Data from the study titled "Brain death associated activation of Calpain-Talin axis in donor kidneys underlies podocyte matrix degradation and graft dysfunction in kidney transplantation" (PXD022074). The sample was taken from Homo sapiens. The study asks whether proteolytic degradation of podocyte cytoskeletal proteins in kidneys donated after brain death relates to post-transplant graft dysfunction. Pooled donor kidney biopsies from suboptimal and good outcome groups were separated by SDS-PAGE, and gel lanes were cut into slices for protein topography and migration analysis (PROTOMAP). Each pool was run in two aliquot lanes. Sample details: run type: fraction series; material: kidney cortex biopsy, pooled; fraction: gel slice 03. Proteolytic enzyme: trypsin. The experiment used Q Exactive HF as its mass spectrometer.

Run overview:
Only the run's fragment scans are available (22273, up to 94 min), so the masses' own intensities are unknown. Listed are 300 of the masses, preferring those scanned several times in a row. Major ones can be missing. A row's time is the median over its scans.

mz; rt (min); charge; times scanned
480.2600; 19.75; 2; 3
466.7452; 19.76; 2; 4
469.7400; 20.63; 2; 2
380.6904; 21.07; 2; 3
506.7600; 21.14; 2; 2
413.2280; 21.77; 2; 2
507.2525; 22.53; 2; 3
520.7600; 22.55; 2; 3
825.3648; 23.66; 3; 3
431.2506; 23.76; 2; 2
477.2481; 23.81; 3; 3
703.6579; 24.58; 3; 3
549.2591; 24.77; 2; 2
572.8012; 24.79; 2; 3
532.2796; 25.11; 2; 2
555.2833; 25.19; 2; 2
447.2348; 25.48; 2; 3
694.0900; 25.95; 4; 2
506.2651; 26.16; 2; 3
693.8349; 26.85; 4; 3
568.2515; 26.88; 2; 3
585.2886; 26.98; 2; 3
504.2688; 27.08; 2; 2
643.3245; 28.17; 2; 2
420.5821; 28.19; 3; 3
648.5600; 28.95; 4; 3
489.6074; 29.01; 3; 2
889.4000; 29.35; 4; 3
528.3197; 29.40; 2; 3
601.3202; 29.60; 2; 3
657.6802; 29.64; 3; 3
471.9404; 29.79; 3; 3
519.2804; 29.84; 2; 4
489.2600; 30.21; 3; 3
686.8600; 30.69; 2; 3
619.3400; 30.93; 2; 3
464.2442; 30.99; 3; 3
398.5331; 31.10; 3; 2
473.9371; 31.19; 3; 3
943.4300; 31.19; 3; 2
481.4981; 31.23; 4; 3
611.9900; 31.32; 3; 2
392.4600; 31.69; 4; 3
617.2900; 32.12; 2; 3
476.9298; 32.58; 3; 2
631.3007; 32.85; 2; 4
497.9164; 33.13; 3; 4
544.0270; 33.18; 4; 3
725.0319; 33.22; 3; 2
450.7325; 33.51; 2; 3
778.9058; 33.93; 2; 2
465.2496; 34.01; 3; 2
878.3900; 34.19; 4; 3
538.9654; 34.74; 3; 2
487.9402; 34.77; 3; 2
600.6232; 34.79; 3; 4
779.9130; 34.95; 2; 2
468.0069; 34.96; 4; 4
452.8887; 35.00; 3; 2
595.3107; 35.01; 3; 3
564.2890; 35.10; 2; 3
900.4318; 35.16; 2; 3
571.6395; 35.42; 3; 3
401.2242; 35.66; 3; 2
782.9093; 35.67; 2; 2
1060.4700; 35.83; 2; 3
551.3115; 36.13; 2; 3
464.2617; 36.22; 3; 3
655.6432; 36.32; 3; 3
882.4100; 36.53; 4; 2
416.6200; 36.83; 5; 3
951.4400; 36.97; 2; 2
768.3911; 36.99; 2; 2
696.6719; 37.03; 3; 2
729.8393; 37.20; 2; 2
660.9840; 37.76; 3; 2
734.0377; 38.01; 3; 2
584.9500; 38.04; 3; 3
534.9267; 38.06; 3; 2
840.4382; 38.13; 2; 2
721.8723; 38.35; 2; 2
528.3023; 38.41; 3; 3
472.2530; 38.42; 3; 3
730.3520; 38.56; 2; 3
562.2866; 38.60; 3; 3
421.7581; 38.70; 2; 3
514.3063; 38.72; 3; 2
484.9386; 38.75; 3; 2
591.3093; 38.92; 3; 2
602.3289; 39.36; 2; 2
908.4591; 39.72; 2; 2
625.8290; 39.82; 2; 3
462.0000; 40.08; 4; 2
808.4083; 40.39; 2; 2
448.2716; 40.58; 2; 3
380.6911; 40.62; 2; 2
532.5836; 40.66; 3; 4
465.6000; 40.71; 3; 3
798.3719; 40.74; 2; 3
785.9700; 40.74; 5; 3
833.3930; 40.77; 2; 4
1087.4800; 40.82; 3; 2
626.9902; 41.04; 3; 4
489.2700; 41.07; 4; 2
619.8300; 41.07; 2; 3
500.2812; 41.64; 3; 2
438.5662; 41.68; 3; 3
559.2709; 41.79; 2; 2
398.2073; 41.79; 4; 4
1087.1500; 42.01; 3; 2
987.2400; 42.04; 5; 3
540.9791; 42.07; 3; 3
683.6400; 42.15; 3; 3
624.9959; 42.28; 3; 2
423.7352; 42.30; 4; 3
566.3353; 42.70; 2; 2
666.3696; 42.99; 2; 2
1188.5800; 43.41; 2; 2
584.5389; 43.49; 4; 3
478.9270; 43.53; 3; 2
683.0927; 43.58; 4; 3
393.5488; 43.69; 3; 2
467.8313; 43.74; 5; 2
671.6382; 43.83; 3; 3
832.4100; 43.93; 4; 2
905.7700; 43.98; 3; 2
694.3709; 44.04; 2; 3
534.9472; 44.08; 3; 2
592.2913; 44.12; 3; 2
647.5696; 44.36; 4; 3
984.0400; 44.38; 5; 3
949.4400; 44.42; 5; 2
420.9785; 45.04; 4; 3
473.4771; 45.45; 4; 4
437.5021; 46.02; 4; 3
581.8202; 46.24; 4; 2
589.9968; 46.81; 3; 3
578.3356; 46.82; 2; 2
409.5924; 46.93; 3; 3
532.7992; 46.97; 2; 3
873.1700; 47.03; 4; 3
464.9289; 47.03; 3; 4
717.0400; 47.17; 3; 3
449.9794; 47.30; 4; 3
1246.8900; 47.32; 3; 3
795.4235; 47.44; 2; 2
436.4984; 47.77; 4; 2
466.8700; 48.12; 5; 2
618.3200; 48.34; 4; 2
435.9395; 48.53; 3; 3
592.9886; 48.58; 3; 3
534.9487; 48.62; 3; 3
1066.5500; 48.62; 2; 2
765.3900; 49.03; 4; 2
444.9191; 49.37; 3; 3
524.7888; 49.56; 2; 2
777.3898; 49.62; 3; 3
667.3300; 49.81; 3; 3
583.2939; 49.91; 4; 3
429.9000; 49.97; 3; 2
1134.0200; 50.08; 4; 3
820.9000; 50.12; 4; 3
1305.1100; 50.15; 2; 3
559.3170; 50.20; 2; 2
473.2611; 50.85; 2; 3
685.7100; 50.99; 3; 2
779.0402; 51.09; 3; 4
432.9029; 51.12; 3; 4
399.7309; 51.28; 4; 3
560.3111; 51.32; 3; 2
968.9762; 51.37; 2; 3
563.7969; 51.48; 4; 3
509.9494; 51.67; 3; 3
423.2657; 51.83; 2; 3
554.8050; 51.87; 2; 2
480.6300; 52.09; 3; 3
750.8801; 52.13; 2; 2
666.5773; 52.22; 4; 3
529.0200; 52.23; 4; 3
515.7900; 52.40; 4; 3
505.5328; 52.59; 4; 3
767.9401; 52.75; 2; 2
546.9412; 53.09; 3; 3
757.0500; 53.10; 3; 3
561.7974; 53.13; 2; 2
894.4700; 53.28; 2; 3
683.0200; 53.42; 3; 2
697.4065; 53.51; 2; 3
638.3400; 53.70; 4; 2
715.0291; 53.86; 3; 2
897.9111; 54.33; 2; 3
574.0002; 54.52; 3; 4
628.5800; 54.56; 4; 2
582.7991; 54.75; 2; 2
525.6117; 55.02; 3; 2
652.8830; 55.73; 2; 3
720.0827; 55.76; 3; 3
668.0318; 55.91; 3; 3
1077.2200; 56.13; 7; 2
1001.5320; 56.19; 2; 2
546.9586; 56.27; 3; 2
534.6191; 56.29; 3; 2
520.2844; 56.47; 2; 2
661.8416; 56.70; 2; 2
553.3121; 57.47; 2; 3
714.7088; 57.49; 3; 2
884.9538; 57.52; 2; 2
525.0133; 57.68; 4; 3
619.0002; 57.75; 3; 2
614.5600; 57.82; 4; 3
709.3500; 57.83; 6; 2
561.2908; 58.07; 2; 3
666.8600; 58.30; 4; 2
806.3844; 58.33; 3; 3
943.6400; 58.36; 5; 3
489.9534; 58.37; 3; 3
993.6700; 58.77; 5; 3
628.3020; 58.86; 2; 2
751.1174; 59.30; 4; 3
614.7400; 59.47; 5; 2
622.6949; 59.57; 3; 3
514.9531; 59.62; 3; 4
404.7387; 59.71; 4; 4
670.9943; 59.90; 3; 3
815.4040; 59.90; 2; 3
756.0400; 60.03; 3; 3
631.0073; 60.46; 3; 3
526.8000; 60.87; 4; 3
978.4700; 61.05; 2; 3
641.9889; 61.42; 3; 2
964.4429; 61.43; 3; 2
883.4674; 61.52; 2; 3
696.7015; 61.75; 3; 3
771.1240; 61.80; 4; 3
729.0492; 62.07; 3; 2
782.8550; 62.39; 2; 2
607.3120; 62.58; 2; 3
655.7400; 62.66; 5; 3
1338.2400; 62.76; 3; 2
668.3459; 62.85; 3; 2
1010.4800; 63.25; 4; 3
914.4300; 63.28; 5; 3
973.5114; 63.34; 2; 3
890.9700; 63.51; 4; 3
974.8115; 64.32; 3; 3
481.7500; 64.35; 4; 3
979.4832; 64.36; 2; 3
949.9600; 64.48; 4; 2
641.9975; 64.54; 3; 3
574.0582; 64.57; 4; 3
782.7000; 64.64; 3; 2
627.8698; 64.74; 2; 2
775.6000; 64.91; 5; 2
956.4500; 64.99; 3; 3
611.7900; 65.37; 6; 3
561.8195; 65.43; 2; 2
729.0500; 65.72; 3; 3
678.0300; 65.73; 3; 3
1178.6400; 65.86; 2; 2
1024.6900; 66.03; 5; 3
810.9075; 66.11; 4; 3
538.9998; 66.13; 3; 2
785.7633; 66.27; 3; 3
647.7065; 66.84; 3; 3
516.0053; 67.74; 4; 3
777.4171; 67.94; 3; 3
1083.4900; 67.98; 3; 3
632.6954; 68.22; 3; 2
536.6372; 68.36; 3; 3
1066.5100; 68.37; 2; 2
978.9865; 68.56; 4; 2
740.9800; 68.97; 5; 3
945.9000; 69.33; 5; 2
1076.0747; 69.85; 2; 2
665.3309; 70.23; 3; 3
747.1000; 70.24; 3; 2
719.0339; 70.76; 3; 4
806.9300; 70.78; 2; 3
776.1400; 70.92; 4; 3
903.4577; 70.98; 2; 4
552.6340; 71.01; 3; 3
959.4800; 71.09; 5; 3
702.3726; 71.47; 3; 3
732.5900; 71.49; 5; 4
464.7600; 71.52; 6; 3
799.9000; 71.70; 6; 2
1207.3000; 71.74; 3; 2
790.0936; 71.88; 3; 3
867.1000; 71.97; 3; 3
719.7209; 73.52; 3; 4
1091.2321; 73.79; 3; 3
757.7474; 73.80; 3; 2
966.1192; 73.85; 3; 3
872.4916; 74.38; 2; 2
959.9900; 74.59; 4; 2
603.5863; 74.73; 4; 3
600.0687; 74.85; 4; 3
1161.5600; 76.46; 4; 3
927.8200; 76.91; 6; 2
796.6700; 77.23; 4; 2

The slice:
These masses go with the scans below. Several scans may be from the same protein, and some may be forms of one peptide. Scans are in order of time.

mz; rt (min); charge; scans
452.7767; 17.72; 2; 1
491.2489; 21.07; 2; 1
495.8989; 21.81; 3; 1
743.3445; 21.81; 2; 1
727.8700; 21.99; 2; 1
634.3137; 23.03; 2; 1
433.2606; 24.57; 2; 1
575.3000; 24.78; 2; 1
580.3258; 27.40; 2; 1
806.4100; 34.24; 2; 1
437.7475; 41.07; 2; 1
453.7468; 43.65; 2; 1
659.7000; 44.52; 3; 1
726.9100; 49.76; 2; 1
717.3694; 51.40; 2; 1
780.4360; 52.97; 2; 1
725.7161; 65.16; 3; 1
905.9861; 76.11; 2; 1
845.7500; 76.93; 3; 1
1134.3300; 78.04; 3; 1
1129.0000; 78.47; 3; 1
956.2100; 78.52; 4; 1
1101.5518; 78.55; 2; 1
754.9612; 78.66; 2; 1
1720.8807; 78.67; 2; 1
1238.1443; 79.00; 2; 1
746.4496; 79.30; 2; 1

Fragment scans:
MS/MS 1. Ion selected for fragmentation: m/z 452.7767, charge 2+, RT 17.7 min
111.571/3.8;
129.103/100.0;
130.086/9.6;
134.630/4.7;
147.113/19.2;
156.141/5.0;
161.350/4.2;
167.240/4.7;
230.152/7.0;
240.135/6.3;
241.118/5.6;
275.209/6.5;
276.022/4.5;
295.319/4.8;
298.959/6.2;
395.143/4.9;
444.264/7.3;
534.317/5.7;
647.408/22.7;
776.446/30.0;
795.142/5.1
Candidate sequences:
- KELSATKK (99%)
Fragment annotation: y1-H2O 129.103, y1-NH3 130.086, y1 147.113, a2 230.152, b2-H2O 240.135, b2-NH3 241.118, y2 275.209, parent-NH3(2+) 444.264, y5 534.317, y6 647.408, y7 776.446

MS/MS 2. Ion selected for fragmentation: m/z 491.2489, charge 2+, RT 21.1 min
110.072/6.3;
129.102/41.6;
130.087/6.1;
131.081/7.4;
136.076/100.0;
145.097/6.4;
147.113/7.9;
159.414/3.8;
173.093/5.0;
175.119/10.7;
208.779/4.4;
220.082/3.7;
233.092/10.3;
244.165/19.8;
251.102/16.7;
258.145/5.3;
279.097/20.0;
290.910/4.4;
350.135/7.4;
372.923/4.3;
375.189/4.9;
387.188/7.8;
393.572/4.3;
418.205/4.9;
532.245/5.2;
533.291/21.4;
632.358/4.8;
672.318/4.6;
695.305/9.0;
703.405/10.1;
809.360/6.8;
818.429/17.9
Candidate sequences:
- YDAVKEEK (99%)
Fragment annotation: y1-H2O 129.102, y1-NH3 130.087, Y immonium 136.076, y1 147.113, a2 251.102, y2-H2O 258.145, b2 279.097, b3 350.135, y3-H2O 387.188, y4 533.291, y5 632.358, y6 703.405, y7 818.429

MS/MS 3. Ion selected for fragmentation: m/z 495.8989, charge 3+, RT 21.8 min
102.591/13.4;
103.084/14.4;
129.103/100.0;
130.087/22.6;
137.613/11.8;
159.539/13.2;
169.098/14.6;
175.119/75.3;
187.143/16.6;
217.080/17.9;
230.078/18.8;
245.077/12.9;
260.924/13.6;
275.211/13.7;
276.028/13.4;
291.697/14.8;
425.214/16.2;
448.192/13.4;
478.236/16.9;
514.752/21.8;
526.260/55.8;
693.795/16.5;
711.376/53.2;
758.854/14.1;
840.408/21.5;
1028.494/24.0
Candidate sequences:
- VNDESTEGKTSYR (99%)
Fragment annotation: y1 175.119, ES internal 217.080, ND internal 230.078, DE internal 245.077, y3 425.214, y9(2+) 514.752, y4 526.260, y6 711.376, y7 840.408, y9 1028.494

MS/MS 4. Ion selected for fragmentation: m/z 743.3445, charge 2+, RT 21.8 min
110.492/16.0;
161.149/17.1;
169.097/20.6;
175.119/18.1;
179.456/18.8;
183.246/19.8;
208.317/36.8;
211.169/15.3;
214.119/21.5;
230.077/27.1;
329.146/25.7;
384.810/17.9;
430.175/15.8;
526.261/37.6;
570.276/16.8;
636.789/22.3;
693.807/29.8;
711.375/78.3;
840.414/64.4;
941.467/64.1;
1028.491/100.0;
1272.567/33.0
The same neutral mass as scan 3, in a different charge state and at about the same time. Shared peaks include scan 3's y1, y4, y6, y7 and y9.
Candidate sequences:
- VNDESTEGKTSYR (99%)
Fragment annotation: y1 175.119, b2 214.119, ND internal 230.077, b3 329.146, y4 526.261, y10-H2O(2+) 570.276, y11(2+) 636.789, y12(2+) 693.807, y6 711.375, y7 840.414, y8 941.467, y9 1028.491, y11 1272.567

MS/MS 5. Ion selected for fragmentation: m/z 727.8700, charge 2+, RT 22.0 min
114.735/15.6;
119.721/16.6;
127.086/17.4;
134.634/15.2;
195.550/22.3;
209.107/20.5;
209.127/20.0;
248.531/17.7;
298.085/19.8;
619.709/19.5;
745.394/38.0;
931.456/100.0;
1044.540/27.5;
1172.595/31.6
Candidate sequences:
- GPQGALGEP(ox)GKQGSR (35%)
Fragment annotation: a2 127.086, y7 745.394, y9 931.456, y10 1044.540, y12 1172.595

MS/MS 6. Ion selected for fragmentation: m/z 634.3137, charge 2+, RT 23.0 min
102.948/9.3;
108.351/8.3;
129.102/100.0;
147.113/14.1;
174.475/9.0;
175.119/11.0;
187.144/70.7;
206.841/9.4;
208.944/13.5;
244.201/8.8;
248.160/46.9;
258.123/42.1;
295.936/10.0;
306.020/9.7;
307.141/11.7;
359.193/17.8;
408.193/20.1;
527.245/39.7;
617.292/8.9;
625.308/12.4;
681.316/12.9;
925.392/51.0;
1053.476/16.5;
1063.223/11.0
Candidate sequences:
- TLKDESSVTC(cam)K (99%)
Fragment annotation: y1-H2O 129.102, y1 147.113, a2 187.144, y2 307.141, y3 408.193, y9(2+) 527.245, parent-H2O(2+) 625.308, y6 681.316, y8 925.392, y9 1053.476

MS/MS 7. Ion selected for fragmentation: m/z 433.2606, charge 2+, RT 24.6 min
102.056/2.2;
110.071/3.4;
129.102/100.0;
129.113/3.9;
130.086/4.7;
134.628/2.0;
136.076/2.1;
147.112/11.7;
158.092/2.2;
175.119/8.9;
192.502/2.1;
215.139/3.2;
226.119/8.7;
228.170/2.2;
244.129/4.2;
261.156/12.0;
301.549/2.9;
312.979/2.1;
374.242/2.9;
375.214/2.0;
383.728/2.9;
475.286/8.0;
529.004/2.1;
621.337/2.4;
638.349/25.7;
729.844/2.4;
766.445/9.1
Candidate sequences:
- VKYTLNK (99%)
Fragment annotation: y1-H2O 129.102, y1-NH3 130.086, Y immonium 136.076, y1 147.112, b2 228.170, y2-NH3 244.129, y2 261.156, y3 374.242, y6-NH3(2+) 375.214, y6(2+) 383.728, y4 475.286, y5 638.349, y6 766.445

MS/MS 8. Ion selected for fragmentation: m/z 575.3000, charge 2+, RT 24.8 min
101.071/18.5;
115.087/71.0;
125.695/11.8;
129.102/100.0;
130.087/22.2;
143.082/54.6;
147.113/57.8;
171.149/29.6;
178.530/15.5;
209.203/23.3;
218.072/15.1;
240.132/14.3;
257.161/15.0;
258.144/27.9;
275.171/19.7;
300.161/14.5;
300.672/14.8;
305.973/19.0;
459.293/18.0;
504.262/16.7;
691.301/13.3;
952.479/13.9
Candidate sequences:
- AASSMKDLAQK (90%)
Fragment annotation: Q immonium 101.071, a2 115.087, y1-H2O 129.102, y1-NH3 130.087, b2 143.082, y1 147.113, y2-H2O 257.161, y2-NH3 258.144, y2 275.171, y4 459.293, y9(2+) 504.262, b7 691.301

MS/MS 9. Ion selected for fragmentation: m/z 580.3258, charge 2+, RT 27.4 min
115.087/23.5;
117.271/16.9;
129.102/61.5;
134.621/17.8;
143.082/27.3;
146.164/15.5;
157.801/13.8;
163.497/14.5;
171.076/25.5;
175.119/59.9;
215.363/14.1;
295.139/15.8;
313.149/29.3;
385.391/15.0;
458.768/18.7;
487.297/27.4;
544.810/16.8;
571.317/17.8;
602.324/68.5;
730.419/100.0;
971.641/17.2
Candidate sequences:
- AATSVKDLAQR (99%)
Fragment annotation: a2 115.087, b2 143.082, y1 175.119, b4-H2O 313.149, y8(2+) 458.768, y4 487.297, y10(2+) 544.810, parent-H2O(2+) 571.317, y5 602.324, y6 730.419

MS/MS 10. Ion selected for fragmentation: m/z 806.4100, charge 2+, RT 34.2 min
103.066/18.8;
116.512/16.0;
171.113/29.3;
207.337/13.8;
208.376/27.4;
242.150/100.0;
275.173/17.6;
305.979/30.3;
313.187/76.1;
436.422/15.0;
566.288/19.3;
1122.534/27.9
Candidate sequences:
- GLAAITM(ox)DKEYQQK (90%)
Fragment annotation: b2 171.113, b3 242.150, y2 275.173, b4 313.187, y4 566.288

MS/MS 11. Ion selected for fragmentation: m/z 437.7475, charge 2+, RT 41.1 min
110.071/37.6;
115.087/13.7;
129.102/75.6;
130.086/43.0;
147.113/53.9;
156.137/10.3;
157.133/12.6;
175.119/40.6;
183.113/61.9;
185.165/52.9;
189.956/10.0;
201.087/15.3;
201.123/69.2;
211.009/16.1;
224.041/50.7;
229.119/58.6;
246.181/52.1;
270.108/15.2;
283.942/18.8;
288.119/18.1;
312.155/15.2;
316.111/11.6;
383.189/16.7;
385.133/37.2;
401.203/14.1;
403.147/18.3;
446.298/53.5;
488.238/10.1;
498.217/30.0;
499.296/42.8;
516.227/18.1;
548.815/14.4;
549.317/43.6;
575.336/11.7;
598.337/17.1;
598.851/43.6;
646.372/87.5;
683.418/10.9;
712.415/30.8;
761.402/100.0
Candidate sequences:
- LDAESLVK (99%)
Fragment annotation: y1-H2O 129.102, y1-NH3 130.086, y1 147.113, AE internal 201.087, a2 201.123, b2 229.119, y2 246.181, AES-H2O internal 270.108, AES internal 288.119, DAE internal 316.111, AESL internal 401.203, DAES internal 403.147, y4 446.298, a5 488.238, b5-H2O 498.217, b5 516.227, y5 575.336, y6 646.372, y7 761.402

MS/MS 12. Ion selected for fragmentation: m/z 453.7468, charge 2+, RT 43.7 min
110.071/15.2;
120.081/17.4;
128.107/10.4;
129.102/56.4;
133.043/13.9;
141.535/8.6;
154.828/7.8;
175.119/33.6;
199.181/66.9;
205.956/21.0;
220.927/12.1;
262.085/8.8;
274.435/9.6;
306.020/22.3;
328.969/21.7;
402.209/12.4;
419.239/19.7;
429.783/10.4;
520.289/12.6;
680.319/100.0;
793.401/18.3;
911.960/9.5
Candidate sequences:
- LLC(cam)TPFR (99%)
Fragment annotation: F immonium 120.081, C(cam) immonium 133.043, y1 175.119, a2 199.181, C(cam)T internal 262.085, y3-NH3 402.209, y3 419.239, y4 520.289, y5 680.319, y6 793.401

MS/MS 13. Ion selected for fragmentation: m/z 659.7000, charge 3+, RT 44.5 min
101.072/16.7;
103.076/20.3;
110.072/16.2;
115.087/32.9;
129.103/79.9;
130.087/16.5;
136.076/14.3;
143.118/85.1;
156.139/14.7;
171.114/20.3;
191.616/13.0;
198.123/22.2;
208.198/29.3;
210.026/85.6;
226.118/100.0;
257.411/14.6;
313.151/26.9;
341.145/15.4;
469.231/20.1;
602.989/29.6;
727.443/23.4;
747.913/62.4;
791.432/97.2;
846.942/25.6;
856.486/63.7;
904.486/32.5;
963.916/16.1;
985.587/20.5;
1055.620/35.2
Candidate sequences:
- AVPQSPENVAKETQILPR (90%)
Fragment annotation: Q immonium 101.072, a2 143.118, b2 171.114, PQS internal 313.151, PEN internal 341.145, y6 727.443, y13(2+) 747.913, y14(2+) 791.432, y15-NH3(2+) 846.942, y7 856.486, y9 1055.620

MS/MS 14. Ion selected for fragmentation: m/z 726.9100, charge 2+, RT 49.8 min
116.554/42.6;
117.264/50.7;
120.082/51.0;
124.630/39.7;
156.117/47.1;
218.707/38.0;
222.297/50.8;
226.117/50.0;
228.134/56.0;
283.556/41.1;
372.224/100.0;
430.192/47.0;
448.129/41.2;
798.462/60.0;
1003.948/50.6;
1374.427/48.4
Candidate sequences:
- LNGEIQALELPQK (40%)
Fragment annotation: b2 228.134, y3 372.224, y7 798.462

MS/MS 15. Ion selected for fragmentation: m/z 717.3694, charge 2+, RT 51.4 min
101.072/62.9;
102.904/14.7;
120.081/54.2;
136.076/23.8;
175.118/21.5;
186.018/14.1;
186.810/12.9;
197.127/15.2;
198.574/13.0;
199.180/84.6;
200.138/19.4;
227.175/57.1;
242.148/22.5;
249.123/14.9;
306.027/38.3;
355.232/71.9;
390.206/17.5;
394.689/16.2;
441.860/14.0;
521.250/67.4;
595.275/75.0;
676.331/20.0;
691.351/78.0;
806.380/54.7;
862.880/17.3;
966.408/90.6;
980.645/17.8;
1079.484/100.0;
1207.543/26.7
Candidate sequences:
- IIQLC(cam)DGIMASGR (99%)
Fragment annotation: Q immonium 101.072, y1 175.118, a2 199.180, b2 227.175, IQ internal 242.148, b3 355.232, y4 390.206, y8-H2O(2+) 394.689, y5 521.250, y11-H2O(2+) 595.275, y7 691.351, y8 806.380, y9 966.408, y10 1079.484, y11 1207.543

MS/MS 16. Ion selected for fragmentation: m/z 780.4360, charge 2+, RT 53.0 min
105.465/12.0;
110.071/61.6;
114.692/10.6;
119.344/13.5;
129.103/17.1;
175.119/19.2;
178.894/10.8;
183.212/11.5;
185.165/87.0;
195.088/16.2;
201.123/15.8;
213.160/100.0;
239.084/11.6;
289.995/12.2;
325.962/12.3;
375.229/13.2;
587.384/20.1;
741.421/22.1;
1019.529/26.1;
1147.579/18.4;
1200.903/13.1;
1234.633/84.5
Candidate sequences:
- VLISQSTEDIVLSR (99%)
Fragment annotation: y1 175.119, a2 185.165, IS internal 201.123, b2 213.160, y3 375.229, y5 587.384, y9 1019.529, y10 1147.579, y11 1234.633

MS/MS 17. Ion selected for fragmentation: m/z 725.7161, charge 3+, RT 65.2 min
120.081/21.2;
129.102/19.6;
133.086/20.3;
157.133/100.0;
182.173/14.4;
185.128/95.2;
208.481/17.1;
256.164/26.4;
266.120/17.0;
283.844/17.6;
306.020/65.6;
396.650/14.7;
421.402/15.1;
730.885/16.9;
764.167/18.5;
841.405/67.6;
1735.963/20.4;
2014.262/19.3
Candidate sequences:
- ALALSC(cam)VGAAVALHPESFFSK (60%)
Fragment annotation: F immonium 120.081, y1-H2O 129.102, a2 157.133, b2 185.128, b3 256.164, y14(2+) 730.885, y7 841.405

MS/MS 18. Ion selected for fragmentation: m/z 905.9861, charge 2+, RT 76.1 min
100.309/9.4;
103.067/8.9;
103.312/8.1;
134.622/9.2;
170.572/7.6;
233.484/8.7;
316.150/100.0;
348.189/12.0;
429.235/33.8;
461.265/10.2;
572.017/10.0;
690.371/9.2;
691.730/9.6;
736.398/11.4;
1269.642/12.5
Candidate sequences:
- SDLLILDFGTFQLNSK (90%)
Fragment annotation: b3 316.150, y3 348.189, b4 429.235, y4 461.265, y6 736.398, y11 1269.642

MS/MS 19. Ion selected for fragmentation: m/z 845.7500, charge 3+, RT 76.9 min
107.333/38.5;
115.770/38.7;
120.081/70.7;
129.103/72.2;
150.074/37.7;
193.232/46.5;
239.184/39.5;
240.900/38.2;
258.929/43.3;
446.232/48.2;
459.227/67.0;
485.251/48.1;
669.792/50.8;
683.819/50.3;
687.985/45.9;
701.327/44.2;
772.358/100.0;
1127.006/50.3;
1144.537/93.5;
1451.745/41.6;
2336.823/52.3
Candidate sequences:
- M(ox)GKLEQVDVNLFC(cam)LVATDFYR picked at isotope +1 (45%)
- M(ox)GKLEQVDVN(deam)LFC(cam)LVATDFYR (45%)
Deamidation and a 13C precursor both add about 1 Da.
Fragment annotation for the first candidate: F immonium 120.081, b8(2+) 459.227, y3 485.251, y5 701.327, y6 772.358, y9 1144.537

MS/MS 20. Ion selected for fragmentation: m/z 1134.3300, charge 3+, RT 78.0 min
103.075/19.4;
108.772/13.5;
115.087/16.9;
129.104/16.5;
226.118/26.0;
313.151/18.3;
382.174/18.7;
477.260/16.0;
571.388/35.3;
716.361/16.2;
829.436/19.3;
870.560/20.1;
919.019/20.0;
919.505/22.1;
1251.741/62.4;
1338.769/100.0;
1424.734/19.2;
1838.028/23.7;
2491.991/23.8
Candidate sequences:
- LLM(ox)DINLKAPVIIIPQSSVSPNAVIADLGLIR picked at isotope +1 (55%)
Fragment annotation: PQ internal 226.118, PQS internal 313.151, y5 571.388, b6 716.361, b7 829.436, y18(2+) 919.019, y12 1251.741, y13 1338.769

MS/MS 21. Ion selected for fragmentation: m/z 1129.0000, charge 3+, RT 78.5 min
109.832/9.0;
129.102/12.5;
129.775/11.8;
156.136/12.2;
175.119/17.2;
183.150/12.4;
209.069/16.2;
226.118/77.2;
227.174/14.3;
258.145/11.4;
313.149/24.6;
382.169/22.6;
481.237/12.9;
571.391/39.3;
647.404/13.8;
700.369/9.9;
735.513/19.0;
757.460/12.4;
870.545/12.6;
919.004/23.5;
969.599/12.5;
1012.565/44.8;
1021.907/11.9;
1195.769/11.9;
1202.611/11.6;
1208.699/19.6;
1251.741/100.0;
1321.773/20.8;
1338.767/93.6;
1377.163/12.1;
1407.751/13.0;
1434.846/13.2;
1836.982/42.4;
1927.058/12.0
Candidate sequences:
- LLMDINLKAPVIIIPQSSVSPNAVIADLGLIR picked at isotope +1 (90%)
Fragment annotation: y1 175.119, PQ internal 226.118, b2 227.174, PQS internal 313.149, y5 571.391, b6 700.369, y7 757.460, y8 870.545, y18(2+) 919.004, y9 969.599, b9 1012.565, b11 1208.699, y12 1251.741, b12 1321.773, y13 1338.767, b13 1434.846, y18 1836.982

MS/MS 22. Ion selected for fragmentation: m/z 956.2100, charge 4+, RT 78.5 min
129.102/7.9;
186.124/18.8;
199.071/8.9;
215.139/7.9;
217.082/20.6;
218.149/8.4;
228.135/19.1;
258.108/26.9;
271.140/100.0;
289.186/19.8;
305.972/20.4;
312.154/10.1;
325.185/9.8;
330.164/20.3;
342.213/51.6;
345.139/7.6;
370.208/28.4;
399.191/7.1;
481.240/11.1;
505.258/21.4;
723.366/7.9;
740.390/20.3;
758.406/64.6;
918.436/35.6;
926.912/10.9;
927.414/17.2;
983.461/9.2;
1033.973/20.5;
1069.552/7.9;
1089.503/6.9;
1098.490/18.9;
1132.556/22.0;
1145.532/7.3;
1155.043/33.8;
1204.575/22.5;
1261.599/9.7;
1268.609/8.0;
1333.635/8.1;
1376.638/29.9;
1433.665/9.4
Candidate sequences:
- VGNVQELSELSEQVLETLHDAMHETLC(cam)PGVTDAAK picked at isotope +1 (80%)
- VGNVQ(deam)ELSELSEQVLETLHDAMHETLC(cam)PGVTDAAK (5%)
Fragment annotation for the first candidate: a2 129.102, SE-H2O internal 199.071, TL internal 215.139, SE internal 217.082, y2 218.149, VQ internal 228.135, QE internal 258.108, b3 271.140, y3 289.186, ELS-H2O internal 312.154, ELS internal 330.164, a4 342.213, SEQ internal 345.139, b4 370.208, b5-NH3 481.240, y5 505.258, b7-NH3 723.366, b7 740.390, y8 758.406, y9 918.436, y17(2+) 926.912, y17(2+) 13C 927.414, y18(2+) 983.461, y19(2+) 1033.973, b10 1069.552, y20-H2O(2+) 1089.503, y20(2+) 1098.490, y11 1132.556, y21(2+) 1155.043, y22(2+) 1204.575, y12 1261.599, y23(2+) 1268.609, y25(2+) 1376.638

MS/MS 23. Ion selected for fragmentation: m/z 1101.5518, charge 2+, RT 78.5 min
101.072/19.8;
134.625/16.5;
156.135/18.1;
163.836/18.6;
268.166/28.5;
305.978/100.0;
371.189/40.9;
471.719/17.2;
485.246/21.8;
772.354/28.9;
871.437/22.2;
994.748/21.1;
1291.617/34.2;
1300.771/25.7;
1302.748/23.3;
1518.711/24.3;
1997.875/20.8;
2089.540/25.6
Candidate sequences:
- LEQVDVNLFC(cam)LVATDFYR (90%)
Fragment annotation: Q immonium 101.072, b3 371.189, y3 485.246, y6 772.354, y7 871.437, y10 1291.617, y12 1518.711

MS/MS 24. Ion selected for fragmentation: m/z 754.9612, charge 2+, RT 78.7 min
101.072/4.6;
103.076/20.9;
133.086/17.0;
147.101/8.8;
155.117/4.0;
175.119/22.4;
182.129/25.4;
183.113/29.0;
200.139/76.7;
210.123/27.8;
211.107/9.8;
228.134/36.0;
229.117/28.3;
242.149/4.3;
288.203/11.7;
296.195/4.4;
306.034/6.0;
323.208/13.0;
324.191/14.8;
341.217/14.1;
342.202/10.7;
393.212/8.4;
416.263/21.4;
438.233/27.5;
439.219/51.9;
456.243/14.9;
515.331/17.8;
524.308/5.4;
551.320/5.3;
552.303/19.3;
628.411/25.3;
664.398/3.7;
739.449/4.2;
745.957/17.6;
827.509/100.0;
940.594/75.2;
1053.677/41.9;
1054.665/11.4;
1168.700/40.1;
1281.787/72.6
Candidate sequences:
- QVLDLLAQLVQLR (99%)
Fragment annotation: a1 101.072, y1 175.119, a2 200.139, b2-H2O 210.123, b2-NH3 211.107, b2 228.134, LD internal 229.117, QL internal 242.149, y2 288.203, b3-H2O 323.208, b3-NH3 324.191, b3 341.217, LDL internal 342.202, y3 416.263, b4-H2O 438.233, b4-NH3 439.219, b4 456.243, y4 515.331, b5-H2O 551.320, b5-NH3 552.303, y5 628.411, b6-H2O 664.398, y6-NH3 739.449, parent-H2O(2+) 745.957, y7 827.509, y8 940.594, y9 1053.677, y10 1168.700, y11 1281.787

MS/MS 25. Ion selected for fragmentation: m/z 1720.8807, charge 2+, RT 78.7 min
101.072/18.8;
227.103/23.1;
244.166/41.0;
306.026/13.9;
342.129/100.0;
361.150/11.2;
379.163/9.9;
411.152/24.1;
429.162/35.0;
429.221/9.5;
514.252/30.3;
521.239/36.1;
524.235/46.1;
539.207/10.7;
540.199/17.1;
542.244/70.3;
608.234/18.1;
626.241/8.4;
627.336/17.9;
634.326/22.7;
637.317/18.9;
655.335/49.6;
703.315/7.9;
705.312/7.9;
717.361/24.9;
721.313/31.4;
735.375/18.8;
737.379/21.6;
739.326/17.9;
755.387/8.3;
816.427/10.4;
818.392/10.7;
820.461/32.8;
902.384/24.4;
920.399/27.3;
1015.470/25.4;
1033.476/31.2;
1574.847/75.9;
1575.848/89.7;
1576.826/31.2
Candidate sequences:
- YSQPEDSLIPFFEITVPESQLTVSQFTLPK (60%)
Fragment annotation: Q immonium 101.072, y2 244.166, PED internal 342.129, b3-H2O 361.150, b3 379.163, PEDS internal 429.162, PFFE internal 521.239, PEDSL internal 542.244, PFFEI internal 634.326, PEDSLI internal 655.335, PFFEIT internal 735.375, y7 820.461, b8-H2O 902.384, b8 920.399, b9-H2O 1015.470, b9 1033.476, y14 1574.847, y14 13C 1575.848

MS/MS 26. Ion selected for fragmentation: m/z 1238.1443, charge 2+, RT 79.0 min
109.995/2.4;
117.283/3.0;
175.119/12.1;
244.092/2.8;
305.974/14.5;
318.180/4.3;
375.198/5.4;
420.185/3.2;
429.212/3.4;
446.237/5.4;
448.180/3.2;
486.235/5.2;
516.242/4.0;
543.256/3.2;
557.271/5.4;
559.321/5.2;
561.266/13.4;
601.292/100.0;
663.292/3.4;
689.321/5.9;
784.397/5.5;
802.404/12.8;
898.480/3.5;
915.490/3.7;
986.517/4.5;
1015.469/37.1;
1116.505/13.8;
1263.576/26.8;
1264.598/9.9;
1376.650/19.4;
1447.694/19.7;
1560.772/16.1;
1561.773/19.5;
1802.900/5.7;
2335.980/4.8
Candidate sequences:
- IDQGFLGAIIALFTPTTDPEAER (99%)
Fragment annotation: y1 175.119, DQ internal 244.092, GFL internal 318.180, y3 375.198, QGFL internal 446.237, DQGF internal 448.180, y4-H2O 486.235, b5-H2O 543.256, b5 561.266, y5 601.292, b8-H2O 784.397, b8 802.404, b9-NH3 898.480, b9 915.490, y9 1015.469, y10 1116.505, y11 1263.576, y12 1376.650, y13 1447.694, y14 1560.772, y14 13C 1561.773

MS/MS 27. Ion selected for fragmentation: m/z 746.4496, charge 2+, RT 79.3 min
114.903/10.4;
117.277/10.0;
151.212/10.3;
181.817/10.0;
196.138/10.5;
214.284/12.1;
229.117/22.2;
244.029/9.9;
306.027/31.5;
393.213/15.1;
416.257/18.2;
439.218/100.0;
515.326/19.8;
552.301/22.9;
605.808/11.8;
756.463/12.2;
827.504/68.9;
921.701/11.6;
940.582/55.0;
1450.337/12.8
Relative to scan 24, the neutral mass is about 17.02 Da lighter. The peaks in common include that scan's y3, y4, y7 and y8. Shifted by that mass: scan 24's b4 to 439.218.
Candidate sequences:
- (pyro)-QVLDLLAQLVQLR (99%)
Fragment annotation: LD internal 229.117, y3 416.257, b4 439.218, y4 515.326, b5 552.301, y6 756.463, y7 827.504, y8 940.582

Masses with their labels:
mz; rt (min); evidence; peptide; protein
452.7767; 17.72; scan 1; KELSATKK; HTT
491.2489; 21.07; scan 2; YDAVKEEK; VPS13C
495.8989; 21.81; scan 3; VNDESTEGKTSYR; APOB
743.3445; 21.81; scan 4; VNDESTEGKTSYR; APOB
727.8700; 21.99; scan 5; GPQGALGEP(ox)GKQGSR (only a guess); COL6A2, if the peptide is right
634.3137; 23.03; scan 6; TLKDESSVTC(cam)K; HTT
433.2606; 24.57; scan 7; VKYTLNK; APOB
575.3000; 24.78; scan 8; AASSMKDLAQK; VPS13C
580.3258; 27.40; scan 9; AATSVKDLAQR; VPS13C
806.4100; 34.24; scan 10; GLAAITM(ox)DKEYQQK; VPS13C
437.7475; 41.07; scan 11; LDAESLVK; HTT
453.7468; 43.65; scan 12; LLC(cam)TPFR; HTT
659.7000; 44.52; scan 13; AVPQSPENVAKETQILPR; VPS13C
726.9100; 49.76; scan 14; LNGEIQALELPQK (only a guess); APOB, if the peptide is right
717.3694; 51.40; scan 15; IIQLC(cam)DGIMASGR; HTT
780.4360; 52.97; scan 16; VLISQSTEDIVLSR; HTT
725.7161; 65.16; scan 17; ALALSC(cam)VGAAVALHPESFFSK (uncertain); HTT, if the peptide is right
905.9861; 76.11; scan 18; SDLLILDFGTFQLNSK; VPS13C
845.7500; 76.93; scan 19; M(ox)GKLEQVDVNLFC(cam)LVATDFYR picked at isotope +1 (uncertain); HTT
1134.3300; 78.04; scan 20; LLM(ox)DINLKAPVIIIPQSSVSPNAVIADLGLIR picked at isotope +1 (uncertain); VPS13C, if the peptide is right
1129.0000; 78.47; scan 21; LLMDINLKAPVIIIPQSSVSPNAVIADLGLIR picked at isotope +1; VPS13C
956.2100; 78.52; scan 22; VGNVQELSELSEQVLETLHDAMHETLC(cam)PGVTDAAK picked at isotope +1 (modification uncertain); COL6A3
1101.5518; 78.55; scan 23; LEQVDVNLFC(cam)LVATDFYR; HTT
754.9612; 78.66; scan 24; QVLDLLAQLVQLR; HTT
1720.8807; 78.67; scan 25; YSQPEDSLIPFFEITVPESQLTVSQFTLPK (uncertain); APOB, if the peptide is right
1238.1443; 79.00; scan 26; IDQGFLGAIIALFTPTTDPEAER; VPS13C
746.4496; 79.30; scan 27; (pyro)-QVLDLLAQLVQLR; HTT

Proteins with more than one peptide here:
- Scans 1, 6, 11, 12, 15, 16, 19, 23, 24 and 27: 9 peptides of Huntingtin (HTT, P42858). These scans cover residues 90-97, 814-824, 1447-1459, 1520-1532, 1682-1695, 1996-2002, 2894-2901 and 3080-3100 of its 3142 residues. Scan 17 may belong here too.
- Scans 2, 8, 9, 10, 13, 18, 21 and 26: 8 peptides of Intermembrane lipid transfer protein VPS13C (VPS13C, Q709C8). These scans cover residues 98-105, 711-726, 1225-1235, 1740-1750, 1754-1785, 2067-2084, 3272-3294 and 3488-3501 of its 3753 residues. Scan 20 may belong here too.
- Scans 3, 4 and 7: 2 peptides of Apolipoprotein B-100 (APOB, P04114). These scans cover residues 1079-1091 and 1285-1291 of its 4563 residues. Scans 14 and 25 may belong here too.